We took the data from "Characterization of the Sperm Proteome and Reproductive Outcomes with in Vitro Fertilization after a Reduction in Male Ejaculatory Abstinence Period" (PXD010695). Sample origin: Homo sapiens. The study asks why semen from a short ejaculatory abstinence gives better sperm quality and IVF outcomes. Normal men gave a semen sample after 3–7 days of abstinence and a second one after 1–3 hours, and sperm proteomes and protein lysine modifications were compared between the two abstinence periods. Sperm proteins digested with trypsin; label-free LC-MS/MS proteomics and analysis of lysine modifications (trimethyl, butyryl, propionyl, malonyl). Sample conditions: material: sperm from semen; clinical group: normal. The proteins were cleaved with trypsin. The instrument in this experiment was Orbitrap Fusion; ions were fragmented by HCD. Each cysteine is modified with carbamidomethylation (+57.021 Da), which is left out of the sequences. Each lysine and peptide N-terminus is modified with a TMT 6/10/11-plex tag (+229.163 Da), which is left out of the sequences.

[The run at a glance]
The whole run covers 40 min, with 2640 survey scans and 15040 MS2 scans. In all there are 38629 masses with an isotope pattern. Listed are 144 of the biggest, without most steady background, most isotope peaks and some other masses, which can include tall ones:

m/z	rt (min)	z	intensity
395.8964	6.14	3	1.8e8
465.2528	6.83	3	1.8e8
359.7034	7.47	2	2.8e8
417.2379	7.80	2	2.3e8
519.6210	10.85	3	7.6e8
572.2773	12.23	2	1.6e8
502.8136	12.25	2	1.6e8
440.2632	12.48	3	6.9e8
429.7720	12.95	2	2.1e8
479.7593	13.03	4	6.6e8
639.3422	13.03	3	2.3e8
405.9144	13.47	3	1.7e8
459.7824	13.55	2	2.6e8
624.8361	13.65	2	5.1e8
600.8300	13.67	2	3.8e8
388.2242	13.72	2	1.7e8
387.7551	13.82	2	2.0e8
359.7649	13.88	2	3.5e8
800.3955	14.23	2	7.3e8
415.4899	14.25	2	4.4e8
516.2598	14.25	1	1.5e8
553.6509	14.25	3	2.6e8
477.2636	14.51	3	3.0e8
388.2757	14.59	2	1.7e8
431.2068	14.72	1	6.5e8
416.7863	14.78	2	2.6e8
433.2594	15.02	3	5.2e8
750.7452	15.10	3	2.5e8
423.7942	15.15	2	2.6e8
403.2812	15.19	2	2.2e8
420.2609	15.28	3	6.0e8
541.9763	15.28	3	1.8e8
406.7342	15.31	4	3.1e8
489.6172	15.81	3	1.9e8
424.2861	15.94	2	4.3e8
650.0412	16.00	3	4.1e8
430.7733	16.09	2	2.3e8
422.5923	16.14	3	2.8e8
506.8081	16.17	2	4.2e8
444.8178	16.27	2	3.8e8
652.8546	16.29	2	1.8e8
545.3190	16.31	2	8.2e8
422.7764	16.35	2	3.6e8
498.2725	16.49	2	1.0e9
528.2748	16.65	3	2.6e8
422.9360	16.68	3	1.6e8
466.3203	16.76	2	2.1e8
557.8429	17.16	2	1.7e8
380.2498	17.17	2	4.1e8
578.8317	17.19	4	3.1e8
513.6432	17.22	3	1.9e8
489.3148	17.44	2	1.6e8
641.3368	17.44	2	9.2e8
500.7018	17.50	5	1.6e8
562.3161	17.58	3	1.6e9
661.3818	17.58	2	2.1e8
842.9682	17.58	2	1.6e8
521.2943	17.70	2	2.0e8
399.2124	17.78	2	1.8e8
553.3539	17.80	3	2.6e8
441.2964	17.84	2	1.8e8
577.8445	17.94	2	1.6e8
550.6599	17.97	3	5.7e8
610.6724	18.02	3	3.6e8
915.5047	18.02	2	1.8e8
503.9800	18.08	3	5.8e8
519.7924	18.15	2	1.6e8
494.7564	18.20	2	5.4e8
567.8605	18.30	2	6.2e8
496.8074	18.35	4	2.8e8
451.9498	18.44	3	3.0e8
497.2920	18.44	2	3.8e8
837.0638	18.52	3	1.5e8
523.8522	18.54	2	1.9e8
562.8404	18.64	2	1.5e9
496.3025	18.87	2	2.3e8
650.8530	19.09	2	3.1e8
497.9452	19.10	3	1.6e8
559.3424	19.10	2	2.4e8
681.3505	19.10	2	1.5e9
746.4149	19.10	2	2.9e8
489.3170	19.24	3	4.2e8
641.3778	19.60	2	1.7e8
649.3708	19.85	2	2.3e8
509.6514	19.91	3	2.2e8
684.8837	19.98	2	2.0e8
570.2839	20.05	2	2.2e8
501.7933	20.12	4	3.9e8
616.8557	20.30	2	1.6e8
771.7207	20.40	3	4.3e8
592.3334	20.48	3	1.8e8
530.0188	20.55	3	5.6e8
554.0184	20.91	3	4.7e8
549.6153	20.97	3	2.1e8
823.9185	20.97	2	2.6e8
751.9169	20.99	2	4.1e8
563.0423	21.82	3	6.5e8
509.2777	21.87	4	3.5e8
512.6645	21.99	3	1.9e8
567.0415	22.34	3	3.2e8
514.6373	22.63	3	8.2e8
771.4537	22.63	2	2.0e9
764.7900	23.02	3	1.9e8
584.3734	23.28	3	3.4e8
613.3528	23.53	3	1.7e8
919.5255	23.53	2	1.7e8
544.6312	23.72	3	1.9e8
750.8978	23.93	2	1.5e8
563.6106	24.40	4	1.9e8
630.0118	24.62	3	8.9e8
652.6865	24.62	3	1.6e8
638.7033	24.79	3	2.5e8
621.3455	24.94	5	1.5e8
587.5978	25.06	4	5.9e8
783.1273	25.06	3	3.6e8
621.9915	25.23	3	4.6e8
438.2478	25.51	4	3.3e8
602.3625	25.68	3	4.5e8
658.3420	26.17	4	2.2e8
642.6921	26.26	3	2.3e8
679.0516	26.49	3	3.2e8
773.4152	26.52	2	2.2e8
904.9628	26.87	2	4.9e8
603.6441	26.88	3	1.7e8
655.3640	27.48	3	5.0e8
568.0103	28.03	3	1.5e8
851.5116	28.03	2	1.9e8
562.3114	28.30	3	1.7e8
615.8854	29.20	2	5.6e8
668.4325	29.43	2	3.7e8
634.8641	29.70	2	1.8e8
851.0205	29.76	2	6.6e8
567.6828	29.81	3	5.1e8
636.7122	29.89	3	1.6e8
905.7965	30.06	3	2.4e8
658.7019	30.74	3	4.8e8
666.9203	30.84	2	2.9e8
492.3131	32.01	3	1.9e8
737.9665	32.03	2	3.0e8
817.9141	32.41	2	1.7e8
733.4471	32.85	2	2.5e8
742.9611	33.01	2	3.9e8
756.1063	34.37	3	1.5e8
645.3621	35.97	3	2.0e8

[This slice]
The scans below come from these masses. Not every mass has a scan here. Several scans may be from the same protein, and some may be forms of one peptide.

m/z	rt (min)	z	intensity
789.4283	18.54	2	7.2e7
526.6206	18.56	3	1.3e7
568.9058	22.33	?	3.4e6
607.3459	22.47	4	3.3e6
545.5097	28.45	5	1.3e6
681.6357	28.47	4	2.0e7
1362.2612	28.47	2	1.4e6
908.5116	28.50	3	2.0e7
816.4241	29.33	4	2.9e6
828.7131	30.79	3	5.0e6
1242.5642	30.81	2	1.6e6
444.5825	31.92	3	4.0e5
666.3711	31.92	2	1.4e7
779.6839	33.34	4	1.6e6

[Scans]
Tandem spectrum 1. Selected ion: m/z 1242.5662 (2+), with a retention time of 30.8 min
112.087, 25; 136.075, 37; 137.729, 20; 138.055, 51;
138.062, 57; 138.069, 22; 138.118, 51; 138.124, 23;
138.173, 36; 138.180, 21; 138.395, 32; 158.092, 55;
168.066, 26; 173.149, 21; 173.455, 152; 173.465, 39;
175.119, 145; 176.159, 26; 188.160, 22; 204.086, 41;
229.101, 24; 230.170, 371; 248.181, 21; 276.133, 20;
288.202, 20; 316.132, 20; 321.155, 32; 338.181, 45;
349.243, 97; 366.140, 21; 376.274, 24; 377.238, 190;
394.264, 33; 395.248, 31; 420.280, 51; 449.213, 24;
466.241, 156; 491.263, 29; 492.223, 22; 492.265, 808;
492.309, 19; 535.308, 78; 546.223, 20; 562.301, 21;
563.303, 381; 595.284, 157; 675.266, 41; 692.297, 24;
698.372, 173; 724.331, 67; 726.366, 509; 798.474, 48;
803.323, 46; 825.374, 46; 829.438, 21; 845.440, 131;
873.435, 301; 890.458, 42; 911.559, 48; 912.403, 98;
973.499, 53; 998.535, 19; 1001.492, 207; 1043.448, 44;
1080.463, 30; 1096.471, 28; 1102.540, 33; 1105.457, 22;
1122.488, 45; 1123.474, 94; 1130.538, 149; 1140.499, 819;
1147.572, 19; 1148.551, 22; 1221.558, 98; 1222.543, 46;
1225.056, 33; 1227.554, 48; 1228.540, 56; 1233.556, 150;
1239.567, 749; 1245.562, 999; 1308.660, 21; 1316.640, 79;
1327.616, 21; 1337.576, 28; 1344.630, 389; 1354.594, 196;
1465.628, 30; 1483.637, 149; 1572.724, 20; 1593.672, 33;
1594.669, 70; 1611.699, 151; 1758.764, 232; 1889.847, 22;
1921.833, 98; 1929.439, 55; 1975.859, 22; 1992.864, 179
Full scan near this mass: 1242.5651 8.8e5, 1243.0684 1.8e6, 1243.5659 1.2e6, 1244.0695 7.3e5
Best match: FDAYFQEDVPMSTEEQYR, probability 99%
From: EF-hand domain-containing protein 1 (EFHC1, Q5JVL4)
Fragment assignments: 112.087 -> imm. R-NH3 | 136.075 -> imm. Y | 158.092 -> y1-NH3 | 175.119 -> y1 | 229.101 -> internal PM | 230.170 -> tag ion | 276.133 -> internal FQ | 316.132 -> internal PMS | 321.155 -> y2-NH3 | 338.181 -> y2 | 349.243 -> a1 | 377.238 -> b1 | 449.213 -> y3-NH3 | 466.241 -> y3 | 492.265 -> b2 | 535.308 -> a3 | 546.223 -> internal PMSTE | 563.303 -> b3 | 595.284 -> y4 | 675.266 -> internal PMSTEE | 698.372 -> a4 | 724.331 -> y5 | 726.366 -> b4 | 825.374 -> y6 | 845.440 -> a5 | 873.435 -> b5 | 912.403 -> y7 | 973.499 -> a6 | 1001.492 -> b6 | 1043.448 -> y8 | 1102.540 -> a7 | 1122.488 -> y9-H2O | 1123.474 -> y9-NH3 | 1130.538 -> b7 | 1140.499 -> y9 | 1221.558 -> y10-H2O | 1222.543 -> y10-NH3 | 1227.554 -> b8-H2O | 1228.540 -> b8-NH3 | 1233.556 -> precursor-H2O 2+ | 1239.567 -> y10 | 1245.562 -> b8 | 1316.640 -> a9 | 1327.616 -> b9-NH3 | 1337.576 -> y11-NH3 | 1344.630 -> b9 | 1354.594 -> y11 | 1465.628 -> y12-H2O | 1483.637 -> y12 | 1572.724 -> b11 | 1593.672 -> y13-H2O | 1594.669 -> y13-NH3 | 1611.699 -> y13 | 1758.764 -> y14 | 1889.847 -> b14 | 1921.833 -> y15 | 1992.864 -> y16

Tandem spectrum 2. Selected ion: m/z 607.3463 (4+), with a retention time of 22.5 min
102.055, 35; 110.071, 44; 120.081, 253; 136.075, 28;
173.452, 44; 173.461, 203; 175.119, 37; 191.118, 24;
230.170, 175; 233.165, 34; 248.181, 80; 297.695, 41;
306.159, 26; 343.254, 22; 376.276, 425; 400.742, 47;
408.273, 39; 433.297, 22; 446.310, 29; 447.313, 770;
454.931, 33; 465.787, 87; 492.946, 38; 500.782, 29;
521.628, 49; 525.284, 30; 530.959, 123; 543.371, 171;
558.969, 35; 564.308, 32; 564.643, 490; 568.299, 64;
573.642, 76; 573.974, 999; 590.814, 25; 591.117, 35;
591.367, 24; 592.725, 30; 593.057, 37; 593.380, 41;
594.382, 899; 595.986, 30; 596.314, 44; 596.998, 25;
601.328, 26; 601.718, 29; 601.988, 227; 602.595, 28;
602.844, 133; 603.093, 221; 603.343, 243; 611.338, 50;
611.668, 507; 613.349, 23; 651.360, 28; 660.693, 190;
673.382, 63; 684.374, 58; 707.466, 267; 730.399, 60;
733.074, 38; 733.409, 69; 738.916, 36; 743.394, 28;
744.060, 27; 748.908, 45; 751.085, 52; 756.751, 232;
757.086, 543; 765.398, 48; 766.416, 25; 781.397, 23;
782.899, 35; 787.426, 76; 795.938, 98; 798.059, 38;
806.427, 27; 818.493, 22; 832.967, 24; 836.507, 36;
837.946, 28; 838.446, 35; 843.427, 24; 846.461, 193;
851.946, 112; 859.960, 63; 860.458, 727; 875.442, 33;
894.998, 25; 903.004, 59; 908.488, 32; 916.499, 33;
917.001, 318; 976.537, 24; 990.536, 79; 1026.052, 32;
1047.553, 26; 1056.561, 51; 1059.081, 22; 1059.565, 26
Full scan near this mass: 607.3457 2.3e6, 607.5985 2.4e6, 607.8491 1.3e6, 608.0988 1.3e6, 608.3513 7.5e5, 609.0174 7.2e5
Best match: VKEDRFENNELFAK, probability 99%
From: Protein diaphanous homolog 1 (DIAPH1, O60610)
Fragment assignments: 102.055 -> imm. E | 120.081 -> imm. F | 230.170 -> tag ion | 297.695 -> y3 2+ | 376.276 -> y1 | 408.273 -> b3 2+ | 447.313 -> y2 | 454.931 -> b7 3+ | 465.787 -> b4 2+ | 492.946 -> b8 3+ | 530.959 -> b9 3+ | 573.974 -> b10 3+ | 594.382 -> y3 | 602.844 -> precursor-H2O 4+ | 603.093 -> precursor-NH3 4+ | 603.343 -> precursor-NH3 4+ M+1 | 611.668 -> b11 3+ | 660.693 -> b12 3+ | 673.382 -> b7-NH3 2+ | 684.374 -> b13 3+ | 707.466 -> y4 | 730.399 -> b8-NH3 2+ | 738.916 -> b8 2+ | 748.908 -> y10 2+ | 787.426 -> b9-NH3 2+ | 795.938 -> b9 2+ | 806.427 -> y11 2+ | 818.493 -> y5-H2O | 836.507 -> y5 | 851.946 -> b10-NH3 2+ | 860.458 -> b10 2+ | 908.488 -> b11-NH3 2+ | 917.001 -> b11 2+ | 990.536 -> b12 2+ | 1026.052 -> b13 2+

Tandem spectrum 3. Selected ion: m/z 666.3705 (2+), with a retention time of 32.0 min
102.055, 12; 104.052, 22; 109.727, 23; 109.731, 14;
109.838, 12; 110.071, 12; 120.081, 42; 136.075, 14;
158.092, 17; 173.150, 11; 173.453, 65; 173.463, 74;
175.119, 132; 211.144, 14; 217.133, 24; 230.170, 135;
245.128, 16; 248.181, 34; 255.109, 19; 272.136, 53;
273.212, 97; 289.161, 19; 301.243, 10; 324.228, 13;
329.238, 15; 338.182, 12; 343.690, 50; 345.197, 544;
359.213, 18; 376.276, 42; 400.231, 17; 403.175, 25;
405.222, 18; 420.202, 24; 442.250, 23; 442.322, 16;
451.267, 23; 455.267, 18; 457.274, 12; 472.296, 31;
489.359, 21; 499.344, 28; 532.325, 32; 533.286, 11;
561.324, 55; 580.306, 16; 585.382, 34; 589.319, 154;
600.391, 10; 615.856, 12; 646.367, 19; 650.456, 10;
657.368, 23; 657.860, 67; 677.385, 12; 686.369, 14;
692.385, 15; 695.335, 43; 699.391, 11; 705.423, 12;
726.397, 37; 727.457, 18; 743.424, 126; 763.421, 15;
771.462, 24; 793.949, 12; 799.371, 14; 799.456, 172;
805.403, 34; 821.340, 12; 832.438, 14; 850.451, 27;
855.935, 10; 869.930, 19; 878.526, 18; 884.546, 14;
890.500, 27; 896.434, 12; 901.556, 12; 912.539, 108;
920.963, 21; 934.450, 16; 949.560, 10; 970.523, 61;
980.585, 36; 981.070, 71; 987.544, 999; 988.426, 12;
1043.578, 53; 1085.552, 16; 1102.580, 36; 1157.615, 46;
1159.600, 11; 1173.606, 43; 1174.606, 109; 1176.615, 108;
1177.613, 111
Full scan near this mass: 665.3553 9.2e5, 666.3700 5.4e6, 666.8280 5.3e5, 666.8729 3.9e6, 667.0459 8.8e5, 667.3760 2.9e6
Best match: DPFPLLMNR, probability 99%
From: EF-hand domain-containing protein 1 (EFHC1, Q5JVL4)
Fragment assignments: 104.052 -> imm. M | 120.081 -> imm. F | 158.092 -> y1-NH3 | 175.119 -> y1 | 211.144 -> internal PL | 217.133 -> internal PF-CO | 230.170 -> tag ion | 245.128 -> internal PF | 272.136 -> y2-NH3 | 289.161 -> y2 | 324.228 -> internal PLL | 345.197 -> b1 | 403.175 -> y3-NH3 | 420.202 -> y3 | 442.250 -> b2 | 455.267 -> internal PFPL | 533.286 -> y4 | 561.324 -> a3 | 589.319 -> b3 | 646.367 -> y5 | 657.368 -> precursor-H2O 2+ | 657.860 -> precursor-NH3 2+ | 686.369 -> b4 | 699.391 -> internal PFPLLM | 726.397 -> y6-NH3 | 743.424 -> y6 | 771.462 -> a5 | 799.456 -> b5 | 884.546 -> a6 | 890.500 -> y7 | 912.539 -> b6 | 970.523 -> y8-NH3 | 987.544 -> y8 | 1043.578 -> b7 | 1157.615 -> b8

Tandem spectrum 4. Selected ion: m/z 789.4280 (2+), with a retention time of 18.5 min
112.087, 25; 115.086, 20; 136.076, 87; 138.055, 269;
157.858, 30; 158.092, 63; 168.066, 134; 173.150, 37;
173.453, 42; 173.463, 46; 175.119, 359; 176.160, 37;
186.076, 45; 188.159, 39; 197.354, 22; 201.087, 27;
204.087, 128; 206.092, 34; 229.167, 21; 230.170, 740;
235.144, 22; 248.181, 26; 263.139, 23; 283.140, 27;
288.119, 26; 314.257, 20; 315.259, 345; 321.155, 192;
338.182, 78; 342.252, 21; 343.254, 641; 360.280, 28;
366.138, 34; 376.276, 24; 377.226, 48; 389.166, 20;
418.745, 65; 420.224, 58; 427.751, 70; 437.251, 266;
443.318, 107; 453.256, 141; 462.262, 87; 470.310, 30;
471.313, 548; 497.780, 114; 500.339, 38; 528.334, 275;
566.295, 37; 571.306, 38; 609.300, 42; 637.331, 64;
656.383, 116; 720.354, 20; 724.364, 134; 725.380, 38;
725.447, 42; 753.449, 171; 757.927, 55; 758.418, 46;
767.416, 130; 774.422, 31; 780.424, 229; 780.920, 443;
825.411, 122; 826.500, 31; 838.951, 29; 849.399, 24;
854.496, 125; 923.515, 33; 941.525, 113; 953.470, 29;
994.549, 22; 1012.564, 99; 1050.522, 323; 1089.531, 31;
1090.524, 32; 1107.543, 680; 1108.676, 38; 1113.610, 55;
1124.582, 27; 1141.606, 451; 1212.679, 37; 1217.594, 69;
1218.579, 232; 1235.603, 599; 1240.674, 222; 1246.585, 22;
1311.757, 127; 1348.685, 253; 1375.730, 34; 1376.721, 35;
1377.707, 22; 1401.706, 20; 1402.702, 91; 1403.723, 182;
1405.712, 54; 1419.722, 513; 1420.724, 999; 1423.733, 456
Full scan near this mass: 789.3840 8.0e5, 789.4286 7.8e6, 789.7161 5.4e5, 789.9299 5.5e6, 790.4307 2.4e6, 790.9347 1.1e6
Best match: LQGPQTSAEVYR, probability 99%
From: Glycerol-3-phosphate dehydrogenase 1-like protein (GPD1L, Q8N335)
Fragment assignments: 112.087 -> imm. R-NH3 | 136.076 -> imm. Y | 158.092 -> y1-NH3 | 175.119 -> y1 | 201.087 -> internal AE | 230.170 -> tag ion | 235.144 -> internal VY-CO | 263.139 -> internal VY | 283.140 -> internal QGP | 288.119 -> internal SAE | 315.259 -> a1 | 321.155 -> y2-NH3 | 338.182 -> y2 | 343.254 -> b1 | 389.166 -> internal TSAE | 420.224 -> y3-NH3 | 437.251 -> y3 | 443.318 -> a2 | 471.313 -> b2 | 500.339 -> a3 | 528.334 -> b3 | 566.295 -> y4 | 609.300 -> y11-H2O 2+ | 637.331 -> y5 | 724.364 -> y6 | 725.447 -> a5 | 753.449 -> b5 | 780.424 -> precursor-H2O 2+ | 780.920 -> precursor-NH3 2+ | 825.411 -> y7 | 826.500 -> a6 | 854.496 -> b6 | 923.515 -> b7-H2O | 941.525 -> b7 | 953.470 -> y8 | 994.549 -> b8-H2O | 1012.564 -> b8 | 1050.522 -> y9 | 1089.531 -> y10-H2O | 1090.524 -> y10-NH3 | 1107.543 -> y10 | 1113.610 -> a9 | 1124.582 -> b9-NH3 | 1141.606 -> b9 | 1212.679 -> a10 | 1217.594 -> y11-H2O | 1218.579 -> y11-NH3 | 1235.603 -> y11 | 1240.674 -> b10

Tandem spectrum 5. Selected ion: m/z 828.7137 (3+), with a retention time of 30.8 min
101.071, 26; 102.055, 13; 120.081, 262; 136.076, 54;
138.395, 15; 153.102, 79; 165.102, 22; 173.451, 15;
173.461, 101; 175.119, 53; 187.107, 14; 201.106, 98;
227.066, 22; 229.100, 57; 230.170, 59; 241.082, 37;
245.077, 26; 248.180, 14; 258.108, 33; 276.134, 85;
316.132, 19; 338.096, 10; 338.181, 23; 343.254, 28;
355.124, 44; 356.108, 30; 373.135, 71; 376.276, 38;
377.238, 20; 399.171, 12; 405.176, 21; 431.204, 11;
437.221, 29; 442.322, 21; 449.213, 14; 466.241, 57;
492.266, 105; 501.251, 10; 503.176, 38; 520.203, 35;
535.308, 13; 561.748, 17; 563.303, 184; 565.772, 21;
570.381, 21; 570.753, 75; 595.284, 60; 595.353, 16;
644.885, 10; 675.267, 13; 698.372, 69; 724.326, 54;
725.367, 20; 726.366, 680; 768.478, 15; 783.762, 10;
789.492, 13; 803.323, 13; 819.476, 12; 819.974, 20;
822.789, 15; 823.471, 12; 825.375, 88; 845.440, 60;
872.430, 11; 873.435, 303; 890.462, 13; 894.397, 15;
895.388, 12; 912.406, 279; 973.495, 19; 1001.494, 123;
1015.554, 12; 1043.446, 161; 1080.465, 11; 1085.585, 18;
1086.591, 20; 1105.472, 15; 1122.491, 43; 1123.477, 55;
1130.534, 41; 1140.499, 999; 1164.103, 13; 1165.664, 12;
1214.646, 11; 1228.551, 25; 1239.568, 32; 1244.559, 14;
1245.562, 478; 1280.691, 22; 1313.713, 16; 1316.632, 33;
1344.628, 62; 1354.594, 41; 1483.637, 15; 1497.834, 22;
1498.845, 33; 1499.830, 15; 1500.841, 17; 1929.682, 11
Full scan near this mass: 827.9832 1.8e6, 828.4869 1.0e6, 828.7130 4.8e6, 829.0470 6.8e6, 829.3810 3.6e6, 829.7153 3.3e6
Same neutral mass as scan 1, in a different charge state and at about the same time. Shared peaks include that scan's y5, y6, y7, y8, y9, y10, y11 and y12.
Best match: FDAYFQEDVPMSTEEQYR, probability 99%
From: EF-hand domain-containing protein 1 (EFHC1, Q5JVL4)
Fragment assignments: 101.071 -> imm. Q | 102.055 -> imm. E | 120.081 -> imm. F | 136.076 -> imm. Y | 175.119 -> y1 | 201.106 -> internal PM-CO | 227.066 -> internal ED-H2O | 229.100 -> internal PM | 230.170 -> tag ion | 245.077 -> internal ED | 258.108 -> internal QE | 276.134 -> internal FQ | 316.132 -> internal PMS | 338.181 -> y2 | 355.124 -> internal QED-H2O | 373.135 -> internal QED | 377.238 -> b1 | 405.176 -> internal FQE | 449.213 -> y3-NH3 | 466.241 -> y3 | 492.266 -> b2 | 520.203 -> internal FQED | 535.308 -> a3 | 561.748 -> y9-H2O 2+ | 563.303 -> b3 | 570.753 -> y9 2+ | 595.284 -> y4 | 675.267 -> internal PMSTEE | 698.372 -> a4 | 724.326 -> y5 | 726.366 -> b4 | 825.375 -> y6 | 845.440 -> a5 | 873.435 -> b5 | 894.397 -> y7-H2O | 912.406 -> y7 | 973.495 -> a6 | 1001.494 -> b6 | 1043.446 -> y8 | 1122.491 -> y9-H2O | 1123.477 -> y9-NH3 | 1130.534 -> b7 | 1140.499 -> y9 | 1239.568 -> y10 | 1245.562 -> b8 | 1316.632 -> a9 | 1344.628 -> b9 | 1354.594 -> y11 | 1483.637 -> y12

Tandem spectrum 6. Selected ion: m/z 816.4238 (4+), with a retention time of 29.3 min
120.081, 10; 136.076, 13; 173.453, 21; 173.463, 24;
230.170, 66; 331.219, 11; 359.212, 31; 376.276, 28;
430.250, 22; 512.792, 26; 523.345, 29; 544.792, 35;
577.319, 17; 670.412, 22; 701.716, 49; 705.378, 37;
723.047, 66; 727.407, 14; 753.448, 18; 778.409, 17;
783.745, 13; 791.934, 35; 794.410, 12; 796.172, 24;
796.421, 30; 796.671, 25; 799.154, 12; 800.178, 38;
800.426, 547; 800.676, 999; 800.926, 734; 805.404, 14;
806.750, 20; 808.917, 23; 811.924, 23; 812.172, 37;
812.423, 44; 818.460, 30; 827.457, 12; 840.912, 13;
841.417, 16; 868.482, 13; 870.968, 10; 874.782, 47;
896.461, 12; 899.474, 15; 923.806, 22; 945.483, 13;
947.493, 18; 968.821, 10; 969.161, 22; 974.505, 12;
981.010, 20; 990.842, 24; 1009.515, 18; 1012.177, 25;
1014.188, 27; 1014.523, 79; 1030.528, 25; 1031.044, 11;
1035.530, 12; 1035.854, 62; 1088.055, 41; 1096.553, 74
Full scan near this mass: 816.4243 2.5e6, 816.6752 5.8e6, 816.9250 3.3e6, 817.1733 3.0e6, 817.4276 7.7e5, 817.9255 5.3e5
Best match: EAFQIYDKEASGYVDRDM[Oxidation]FFK, probability 99%
From: EF-hand domain-containing protein 1 (EFHC1, Q5JVL4)
Fragment assignments: 120.081 -> imm. F | 136.076 -> imm. Y | 230.170 -> tag ion | 331.219 -> a1 | 359.212 -> b1 | 376.276 -> y1 | 430.250 -> b2 | 512.792 -> y6-CH4SO 2+ | 523.345 -> y2 | 544.792 -> y6 2+ | 577.319 -> b3 | 670.412 -> y3 | 705.378 -> b4 | 723.047 -> y14 3+ | 727.407 -> b8 2+ | 753.448 -> y4-CH4SO | 791.934 -> b9 2+ | 800.426 -> y4-NH3 | 805.404 -> y11 2+ | 808.917 -> y12-CH4SO 2+ | 811.924 -> precursor-H2O 4+ | 812.172 -> precursor-NH3 4+ | 812.423 -> precursor-NH3 4+ M+1 | 818.460 -> b5 | 827.457 -> b10 2+ | 840.912 -> y12 2+ | 841.417 -> y12 2+ M+1 | 868.482 -> y5-CH4SO | 870.968 -> b11 2+ | 899.474 -> b12 2+ | 968.821 -> y20 3+ | 969.161 -> y20 3+ M+1 | 981.010 -> b13 2+ | 1088.055 -> b15 2+ | 1096.553 -> b7

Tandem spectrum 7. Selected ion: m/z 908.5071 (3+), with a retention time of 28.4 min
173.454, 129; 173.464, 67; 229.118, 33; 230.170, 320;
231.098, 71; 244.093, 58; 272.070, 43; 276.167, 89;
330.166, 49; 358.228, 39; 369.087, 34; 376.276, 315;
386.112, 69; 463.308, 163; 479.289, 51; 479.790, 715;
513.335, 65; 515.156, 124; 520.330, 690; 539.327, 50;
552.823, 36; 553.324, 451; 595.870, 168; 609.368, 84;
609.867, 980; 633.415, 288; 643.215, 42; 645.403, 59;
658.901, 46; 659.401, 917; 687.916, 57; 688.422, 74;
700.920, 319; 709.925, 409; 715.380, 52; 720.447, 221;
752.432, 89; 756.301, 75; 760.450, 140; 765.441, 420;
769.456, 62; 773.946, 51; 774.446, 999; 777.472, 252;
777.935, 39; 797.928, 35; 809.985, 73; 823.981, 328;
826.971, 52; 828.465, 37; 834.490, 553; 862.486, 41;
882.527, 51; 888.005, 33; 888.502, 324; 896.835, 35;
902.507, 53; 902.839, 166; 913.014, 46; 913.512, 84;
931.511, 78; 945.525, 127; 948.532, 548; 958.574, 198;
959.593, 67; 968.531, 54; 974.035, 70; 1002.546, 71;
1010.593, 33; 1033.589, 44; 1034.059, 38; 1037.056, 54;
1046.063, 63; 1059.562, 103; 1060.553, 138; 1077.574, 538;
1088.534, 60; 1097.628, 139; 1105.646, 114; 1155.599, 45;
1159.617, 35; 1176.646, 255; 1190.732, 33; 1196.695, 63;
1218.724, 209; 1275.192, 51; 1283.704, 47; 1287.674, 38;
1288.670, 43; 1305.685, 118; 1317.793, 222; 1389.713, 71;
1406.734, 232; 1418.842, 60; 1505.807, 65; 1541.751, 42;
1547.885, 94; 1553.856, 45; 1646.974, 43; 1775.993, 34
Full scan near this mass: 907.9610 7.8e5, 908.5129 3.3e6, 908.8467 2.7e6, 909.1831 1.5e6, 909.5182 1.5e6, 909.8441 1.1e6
Best match: QKGADFLVTEVENGGSLGSK, probability 99%
From: Pyruvate kinase PKM (PKM, P14618)
Fragment assignments: 229.118 -> internal EV | 230.170 -> tag ion | 231.098 -> internal TE | 244.093 -> internal EN | 330.166 -> internal VTE | 358.228 -> b1 | 376.276 -> y1 | 463.308 -> y2 | 479.790 -> b5 2+ | 520.330 -> y3 | 553.324 -> b6 2+ | 609.867 -> b7 2+ | 633.415 -> y4 | 659.401 -> b8 2+ | 700.920 -> b9-H2O 2+ | 709.925 -> b9 2+ | 720.447 -> y5 | 765.441 -> b10-H2O 2+ | 774.446 -> b10 2+ | 777.472 -> y6 | 823.981 -> b11 2+ | 834.490 -> y7 | 888.502 -> b12 2+ | 902.507 -> precursor-H2O 3+ | 902.839 -> precursor-NH3 3+ | 931.511 -> y8-NH3 | 945.525 -> b13 2+ | 948.532 -> y8 | 958.574 -> b5 | 974.035 -> b14 2+ | 1002.546 -> b15 2+ | 1037.056 -> b16-H2O 2+ | 1046.063 -> b16 2+ | 1059.562 -> y9-H2O | 1060.553 -> y9-NH3 | 1077.574 -> y9 | 1105.646 -> b6 | 1159.617 -> y10-NH3 | 1176.646 -> y10 | 1190.732 -> a7 | 1218.724 -> b7 | 1287.674 -> y11-H2O | 1288.670 -> y11-NH3 | 1305.685 -> y11 | 1317.793 -> b8 | 1389.713 -> y12-NH3 | 1406.734 -> y12 | 1418.842 -> b9 | 1505.807 -> y13 | 1547.885 -> b10 | 1775.993 -> b12

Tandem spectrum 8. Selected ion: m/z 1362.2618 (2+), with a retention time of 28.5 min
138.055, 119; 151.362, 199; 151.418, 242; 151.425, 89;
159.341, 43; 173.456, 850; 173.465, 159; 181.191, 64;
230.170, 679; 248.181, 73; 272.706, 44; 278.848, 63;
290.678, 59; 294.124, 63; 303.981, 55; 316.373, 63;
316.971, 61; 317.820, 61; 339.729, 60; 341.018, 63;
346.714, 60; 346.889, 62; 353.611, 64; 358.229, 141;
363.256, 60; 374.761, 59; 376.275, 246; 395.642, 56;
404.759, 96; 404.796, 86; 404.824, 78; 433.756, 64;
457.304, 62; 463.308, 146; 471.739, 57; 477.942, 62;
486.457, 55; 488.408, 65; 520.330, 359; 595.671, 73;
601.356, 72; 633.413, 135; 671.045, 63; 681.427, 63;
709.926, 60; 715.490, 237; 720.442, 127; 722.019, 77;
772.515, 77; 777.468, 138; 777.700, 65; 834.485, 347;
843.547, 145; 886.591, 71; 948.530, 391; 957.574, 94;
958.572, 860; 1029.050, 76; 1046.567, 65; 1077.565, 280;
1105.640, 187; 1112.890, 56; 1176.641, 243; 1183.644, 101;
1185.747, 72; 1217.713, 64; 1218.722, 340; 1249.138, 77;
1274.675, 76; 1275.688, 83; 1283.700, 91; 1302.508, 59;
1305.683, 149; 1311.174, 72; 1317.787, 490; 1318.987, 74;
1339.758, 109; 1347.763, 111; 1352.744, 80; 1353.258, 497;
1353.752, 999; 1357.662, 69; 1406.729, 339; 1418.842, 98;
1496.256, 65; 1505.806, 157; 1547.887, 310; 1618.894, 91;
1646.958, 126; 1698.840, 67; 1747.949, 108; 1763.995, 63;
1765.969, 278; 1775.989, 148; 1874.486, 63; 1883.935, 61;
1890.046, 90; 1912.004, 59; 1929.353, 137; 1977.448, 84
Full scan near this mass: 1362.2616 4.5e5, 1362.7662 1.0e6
Same neutral mass as scan 7, at another charge and at about the same time. The peaks in common include scan 7's y6, y7, y8, y9, y10, y11, y12 and y13.
Best match: QKGADFLVTEVENGGSLGSK, probability 99%
From: Pyruvate kinase PKM (PKM, P14618)
Fragment assignments: 230.170 -> tag ion | 358.229 -> b1 | 376.275 -> y1 | 463.308 -> y2 | 520.330 -> y3 | 633.413 -> y4 | 715.490 -> b2 | 720.442 -> y5 | 772.515 -> b3 | 777.468 -> y6 | 834.485 -> y7 | 843.547 -> b4 | 948.530 -> y8 | 958.572 -> b5 | 1077.565 -> y9 | 1105.640 -> b6 | 1176.641 -> y10 | 1183.644 -> y19 2+ | 1218.722 -> b7 | 1305.683 -> y11 | 1317.787 -> b8 | 1353.258 -> precursor-H2O 2+ | 1353.752 -> precursor-NH3 2+ | 1406.729 -> y12 | 1418.842 -> b9 | 1505.806 -> y13 | 1547.887 -> b10 | 1618.894 -> y14 | 1646.958 -> b11 | 1747.949 -> y15-H2O | 1765.969 -> y15 | 1775.989 -> b12 | 1890.046 -> b13

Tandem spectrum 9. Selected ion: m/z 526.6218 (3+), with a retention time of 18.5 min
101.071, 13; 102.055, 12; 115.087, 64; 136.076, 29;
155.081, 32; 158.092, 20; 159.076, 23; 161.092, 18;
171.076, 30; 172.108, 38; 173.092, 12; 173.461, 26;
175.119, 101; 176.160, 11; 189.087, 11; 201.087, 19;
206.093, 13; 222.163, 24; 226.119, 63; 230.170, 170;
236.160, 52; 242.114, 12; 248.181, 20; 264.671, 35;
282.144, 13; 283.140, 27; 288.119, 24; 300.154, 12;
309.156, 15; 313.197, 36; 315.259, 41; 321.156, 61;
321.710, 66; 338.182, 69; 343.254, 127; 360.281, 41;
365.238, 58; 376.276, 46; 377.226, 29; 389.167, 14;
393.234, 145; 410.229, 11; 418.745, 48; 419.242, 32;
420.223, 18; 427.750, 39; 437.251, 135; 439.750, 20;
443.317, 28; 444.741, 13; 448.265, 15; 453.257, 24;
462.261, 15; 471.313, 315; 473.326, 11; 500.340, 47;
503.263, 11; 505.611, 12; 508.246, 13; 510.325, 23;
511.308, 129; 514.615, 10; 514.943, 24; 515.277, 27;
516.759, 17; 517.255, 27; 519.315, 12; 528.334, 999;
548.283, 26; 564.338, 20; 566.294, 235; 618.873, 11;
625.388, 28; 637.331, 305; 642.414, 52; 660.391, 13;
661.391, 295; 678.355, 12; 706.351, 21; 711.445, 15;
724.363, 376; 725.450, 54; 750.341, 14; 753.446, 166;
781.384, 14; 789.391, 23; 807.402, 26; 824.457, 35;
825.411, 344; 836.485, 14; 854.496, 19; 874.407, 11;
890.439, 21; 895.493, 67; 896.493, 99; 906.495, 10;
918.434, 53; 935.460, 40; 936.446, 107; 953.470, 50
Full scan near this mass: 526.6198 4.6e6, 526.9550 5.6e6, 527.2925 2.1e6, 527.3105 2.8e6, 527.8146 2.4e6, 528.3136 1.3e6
The same neutral mass as scan 4, in a different charge state and at about the same time. Shared peaks include scan 4's y1, y2, y3, y4, y5, y6, y7 and y8.
Best match: LQGPQTSAEVYR, probability 99%
From: Glycerol-3-phosphate dehydrogenase 1-like protein (GPD1L, Q8N335)
Fragment assignments: 101.071 -> imm. Q | 102.055 -> imm. E | 136.076 -> imm. Y | 155.081 -> internal GP | 158.092 -> y1-NH3 | 159.076 -> internal SA | 161.092 -> internal TS-CO | 171.076 -> internal TS-H2O | 173.092 -> internal AE-CO | 175.119 -> y1 | 189.087 -> internal TS | 201.087 -> internal AE | 226.119 -> internal PQ | 230.170 -> tag ion | 282.144 -> internal AEV-H2O | 283.140 -> internal QGP | 288.119 -> internal SAE | 300.154 -> internal AEV | 315.259 -> a1 | 321.156 -> y2-NH3 | 338.182 -> y2 | 343.254 -> b1 | 389.167 -> internal TSAE | 419.242 -> y3-H2O | 420.223 -> y3-NH3 | 437.251 -> y3 | 443.317 -> a2 | 471.313 -> b2 | 500.340 -> a3 | 510.325 -> b3-H2O | 511.308 -> b3-NH3 | 516.759 -> y9-H2O 2+ | 517.255 -> y9-NH3 2+ | 528.334 -> b3 | 548.283 -> y4-H2O | 566.294 -> y4 | 625.388 -> b4 | 637.331 -> y5 | 706.351 -> y6-H2O | 724.363 -> y6 | 725.450 -> a5 | 753.446 -> b5 | 807.402 -> y7-H2O | 825.411 -> y7 | 836.485 -> b6-H2O | 854.496 -> b6 | 935.460 -> y8-H2O | 936.446 -> y8-NH3 | 953.470 -> y8

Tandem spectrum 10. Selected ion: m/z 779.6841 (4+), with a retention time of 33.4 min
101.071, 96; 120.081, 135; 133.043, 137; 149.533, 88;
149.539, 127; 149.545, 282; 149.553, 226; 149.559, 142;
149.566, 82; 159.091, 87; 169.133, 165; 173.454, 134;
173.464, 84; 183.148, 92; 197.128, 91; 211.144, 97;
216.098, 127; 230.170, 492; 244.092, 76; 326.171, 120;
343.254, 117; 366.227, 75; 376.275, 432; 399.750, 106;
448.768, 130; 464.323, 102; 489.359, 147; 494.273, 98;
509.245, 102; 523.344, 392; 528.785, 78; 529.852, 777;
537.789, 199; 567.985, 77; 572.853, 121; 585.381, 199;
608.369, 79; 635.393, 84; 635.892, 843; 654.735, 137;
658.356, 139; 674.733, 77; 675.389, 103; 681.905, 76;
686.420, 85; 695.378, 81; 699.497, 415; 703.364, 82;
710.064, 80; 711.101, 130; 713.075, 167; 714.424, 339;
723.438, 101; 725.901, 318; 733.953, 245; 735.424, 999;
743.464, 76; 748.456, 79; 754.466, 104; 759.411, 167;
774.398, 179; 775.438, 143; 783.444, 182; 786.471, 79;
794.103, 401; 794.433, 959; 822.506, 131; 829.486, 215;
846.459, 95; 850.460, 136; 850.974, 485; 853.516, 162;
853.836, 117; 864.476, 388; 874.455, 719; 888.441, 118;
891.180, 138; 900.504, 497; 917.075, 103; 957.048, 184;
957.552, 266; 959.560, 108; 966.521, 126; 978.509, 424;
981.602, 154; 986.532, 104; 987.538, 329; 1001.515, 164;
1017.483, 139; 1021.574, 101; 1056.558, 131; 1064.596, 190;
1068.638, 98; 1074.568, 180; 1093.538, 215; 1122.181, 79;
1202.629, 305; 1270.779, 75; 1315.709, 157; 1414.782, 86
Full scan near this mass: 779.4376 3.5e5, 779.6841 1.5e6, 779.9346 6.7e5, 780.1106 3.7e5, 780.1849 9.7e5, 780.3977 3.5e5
Best match: LIEECISQIVLHKN[Deamidated]GADPDFK via the M+1 peak, probability 90%
From: Protein diaphanous homolog 1 (DIAPH1, O60610)
Fragment assignments: 101.071 -> imm. Q | 120.081 -> imm. F | 133.043 -> imm. C(cam) | 216.098 -> internal SQ | 230.170 -> tag ion | 244.092 -> internal N[Deamidated]GA | 343.254 -> b1 | 376.275 -> y1 | 523.344 -> y2 | 585.381 -> b3 | 674.733 -> b13 3+ | 710.064 -> y15 3+ | 713.075 -> b14 3+ | 714.424 -> b4 | 723.438 -> internal LHKN[Deamidated] | 725.901 -> y9 2+ | 735.424 -> y4 | 794.103 -> b17 3+ | 794.433 -> y10 2+ | 846.459 -> a5 | 850.974 -> y11 2+ | 874.455 -> b5 | 900.504 -> y12 2+ | 957.048 -> y13 2+ | 957.552 -> y13 2+ M+1 | 978.509 -> y7 | 987.538 -> b6 | 1056.558 -> b7-H2O | 1064.596 -> y15 2+ | 1074.568 -> b7 | 1093.538 -> y8 | 1202.629 -> b8 | 1315.709 -> b9 | 1414.782 -> b10

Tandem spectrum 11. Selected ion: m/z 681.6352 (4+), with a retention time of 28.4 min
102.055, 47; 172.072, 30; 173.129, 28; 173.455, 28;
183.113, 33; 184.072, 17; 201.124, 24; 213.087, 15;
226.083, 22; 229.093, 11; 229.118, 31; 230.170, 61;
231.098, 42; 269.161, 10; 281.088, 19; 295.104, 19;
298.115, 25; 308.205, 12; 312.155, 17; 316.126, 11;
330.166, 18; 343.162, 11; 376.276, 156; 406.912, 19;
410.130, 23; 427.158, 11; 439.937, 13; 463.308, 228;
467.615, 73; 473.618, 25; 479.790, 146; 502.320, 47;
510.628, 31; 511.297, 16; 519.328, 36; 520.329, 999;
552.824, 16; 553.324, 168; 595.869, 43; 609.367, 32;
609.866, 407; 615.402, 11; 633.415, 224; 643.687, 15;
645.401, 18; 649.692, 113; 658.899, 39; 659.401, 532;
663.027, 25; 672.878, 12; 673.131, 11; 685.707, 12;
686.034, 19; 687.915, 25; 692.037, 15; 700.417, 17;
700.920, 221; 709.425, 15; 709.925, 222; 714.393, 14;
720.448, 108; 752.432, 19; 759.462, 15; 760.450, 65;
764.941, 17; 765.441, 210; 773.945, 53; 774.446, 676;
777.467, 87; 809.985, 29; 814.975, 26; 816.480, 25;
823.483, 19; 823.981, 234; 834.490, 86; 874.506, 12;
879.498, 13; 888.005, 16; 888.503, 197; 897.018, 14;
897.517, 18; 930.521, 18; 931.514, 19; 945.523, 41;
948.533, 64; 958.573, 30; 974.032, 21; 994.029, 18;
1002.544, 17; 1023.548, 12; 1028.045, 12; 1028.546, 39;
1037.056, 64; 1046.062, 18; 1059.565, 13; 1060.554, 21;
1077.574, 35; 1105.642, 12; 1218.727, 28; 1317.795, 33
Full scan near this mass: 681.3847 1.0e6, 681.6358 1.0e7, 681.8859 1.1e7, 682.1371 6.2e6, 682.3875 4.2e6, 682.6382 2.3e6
Same neutral mass as scan 8, in a different charge state and at about the same time. The peaks in common include scan 8's y2, y3, y4, y5, y6, y7, y8 and y9.
Best match: QKGADFLVTEVENGGSLGSK, probability 99%
From: Pyruvate kinase PKM (PKM, P14618)
Fragment assignments: 102.055 -> imm. E | 172.072 -> internal NG | 173.129 -> internal VT-CO | 183.113 -> internal VT-H2O | 201.124 -> internal VT | 213.087 -> internal TE-H2O | 229.093 -> internal NGG | 229.118 -> internal EV | 230.170 -> tag ion | 231.098 -> internal TE | 308.205 -> y4-H2O 2+ | 312.155 -> internal VTE-H2O | 316.126 -> internal NGGS | 330.166 -> internal VTE | 343.162 -> internal VEN | 376.276 -> y1 | 463.308 -> y2 | 479.790 -> b5 2+ | 502.320 -> y3-H2O | 520.329 -> y3 | 553.324 -> b6 2+ | 609.866 -> b7 2+ | 615.402 -> y4-H2O | 633.415 -> y4 | 659.401 -> b8 2+ | 700.920 -> b9-H2O 2+ | 709.925 -> b9 2+ | 720.448 -> y5 | 759.462 -> y6-H2O | 765.441 -> b10-H2O 2+ | 774.446 -> b10 2+ | 777.467 -> y6 | 814.975 -> b11-H2O 2+ | 816.480 -> y7-H2O | 823.981 -> b11 2+ | 834.490 -> y7 | 879.498 -> b12-H2O 2+ | 888.503 -> b12 2+ | 930.521 -> y8-H2O | 931.514 -> y8-NH3 | 945.523 -> b13 2+ | 948.533 -> y8 | 958.573 -> b5 | 974.032 -> b14 2+ | 994.029 -> b15-NH3 2+ | 1002.544 -> b15 2+ | 1037.056 -> b16-H2O 2+ | 1046.062 -> b16 2+ | 1059.565 -> y9-H2O | 1060.554 -> y9-NH3 | 1077.574 -> y9 | 1105.642 -> b6 | 1218.727 -> b7 | 1317.795 -> b8

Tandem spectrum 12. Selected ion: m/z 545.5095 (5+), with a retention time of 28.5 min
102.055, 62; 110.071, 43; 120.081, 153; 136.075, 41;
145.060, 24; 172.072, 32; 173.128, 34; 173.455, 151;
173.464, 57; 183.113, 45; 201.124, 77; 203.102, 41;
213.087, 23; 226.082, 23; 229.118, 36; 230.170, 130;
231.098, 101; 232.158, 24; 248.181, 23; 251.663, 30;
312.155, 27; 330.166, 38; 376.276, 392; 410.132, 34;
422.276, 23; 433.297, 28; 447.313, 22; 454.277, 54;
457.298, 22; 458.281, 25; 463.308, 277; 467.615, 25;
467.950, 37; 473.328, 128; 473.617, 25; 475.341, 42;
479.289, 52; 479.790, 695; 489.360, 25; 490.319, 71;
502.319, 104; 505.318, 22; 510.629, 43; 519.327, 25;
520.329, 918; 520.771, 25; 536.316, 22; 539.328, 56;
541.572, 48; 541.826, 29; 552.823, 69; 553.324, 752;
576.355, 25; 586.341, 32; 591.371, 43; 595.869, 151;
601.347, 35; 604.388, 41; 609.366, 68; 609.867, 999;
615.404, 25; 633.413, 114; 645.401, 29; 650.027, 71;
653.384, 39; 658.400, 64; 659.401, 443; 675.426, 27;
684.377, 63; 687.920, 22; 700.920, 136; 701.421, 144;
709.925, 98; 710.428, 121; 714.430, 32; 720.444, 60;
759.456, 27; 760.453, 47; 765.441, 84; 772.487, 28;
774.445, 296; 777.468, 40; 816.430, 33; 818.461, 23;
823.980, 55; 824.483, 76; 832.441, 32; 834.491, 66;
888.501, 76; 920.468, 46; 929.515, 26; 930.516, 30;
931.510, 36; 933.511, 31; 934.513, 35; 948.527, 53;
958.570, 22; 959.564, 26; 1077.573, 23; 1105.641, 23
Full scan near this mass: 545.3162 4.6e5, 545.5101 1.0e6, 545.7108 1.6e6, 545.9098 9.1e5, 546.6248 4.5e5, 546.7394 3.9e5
Same neutral mass as scan 11, at another charge and at about the same time. Shared peaks include scan 11's y2, y3, y4, y5, y6, y7, y8 and y9.
Best match: QKGADFLVTEVENGGSLGSK, probability 99%
From: Pyruvate kinase PKM (PKM, P14618)
Fragment assignments: 102.055 -> imm. E | 120.081 -> imm. F | 145.060 -> internal GS | 172.072 -> internal NG | 173.128 -> internal VT-CO | 183.113 -> internal VT-H2O | 201.124 -> internal VT | 203.102 -> internal TE-CO | 213.087 -> internal TE-H2O | 229.118 -> internal EV | 230.170 -> tag ion | 231.098 -> internal TE | 232.158 -> y2 2+ | 251.663 -> y3-H2O 2+ | 312.155 -> internal VTE-H2O | 330.166 -> internal VTE | 376.276 -> y1 | 422.276 -> b4 2+ | 463.308 -> y2 | 479.790 -> b5 2+ | 502.319 -> y3-H2O | 520.329 -> y3 | 553.324 -> b6 2+ | 601.347 -> b7-NH3 2+ | 609.867 -> b7 2+ | 615.404 -> y4-H2O | 633.413 -> y4 | 659.401 -> b8 2+ | 700.920 -> b9-H2O 2+ | 701.421 -> b9-H2O 2+ M+1 | 709.925 -> b9 2+ | 710.428 -> b9 2+ M+1 | 720.444 -> y5 | 759.456 -> y6-H2O | 765.441 -> b10-H2O 2+ | 774.445 -> b10 2+ | 777.468 -> y6 | 823.980 -> b11 2+ | 824.483 -> b11 2+ M+1 | 834.491 -> y7 | 888.501 -> b12 2+ | 930.516 -> y8-H2O | 931.510 -> y8-NH3 | 948.527 -> y8 | 958.570 -> b5 | 1077.573 -> y9 | 1105.641 -> b6

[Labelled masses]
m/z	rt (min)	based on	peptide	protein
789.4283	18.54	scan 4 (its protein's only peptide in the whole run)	LQGPQTSAEVYR	GPD1L (rests on one peptide)
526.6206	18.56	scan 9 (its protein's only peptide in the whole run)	LQGPQTSAEVYR	GPD1L (rests on one peptide)
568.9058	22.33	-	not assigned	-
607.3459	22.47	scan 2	VKEDRFENNELFAK	DIAPH1
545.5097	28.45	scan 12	QKGADFLVTEVENGGSLGSK	PKM
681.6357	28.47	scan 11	QKGADFLVTEVENGGSLGSK	PKM
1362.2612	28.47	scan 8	QKGADFLVTEVENGGSLGSK	PKM
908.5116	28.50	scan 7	QKGADFLVTEVENGGSLGSK	PKM
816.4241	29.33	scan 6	EAFQIYDKEASGYVDRDM[Oxidation]FFK	EFHC1
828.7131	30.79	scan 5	FDAYFQEDVPMSTEEQYR	EFHC1
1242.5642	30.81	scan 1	FDAYFQEDVPMSTEEQYR	EFHC1
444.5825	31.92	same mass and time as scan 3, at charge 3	DPFPLLMNR	EFHC1
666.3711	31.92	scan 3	DPFPLLMNR	EFHC1
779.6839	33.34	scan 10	LIEECISQIVLHKN[Deamidated]GADPDFK via the M+1 peak	DIAPH1

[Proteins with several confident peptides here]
- Scans 1, 3, 5 and 6: 3 peptides of EF-hand domain-containing protein 1 (EFHC1, Q5JVL4). These scans cover residues 99-116, 286-294 and 581-601 of its 640 residues.
- Scans 2 and 10: 2 peptides of Protein diaphanous homolog 1 (DIAPH1, O60610). These scans cover residues 433-453 and 801-814 of its 1272 residues.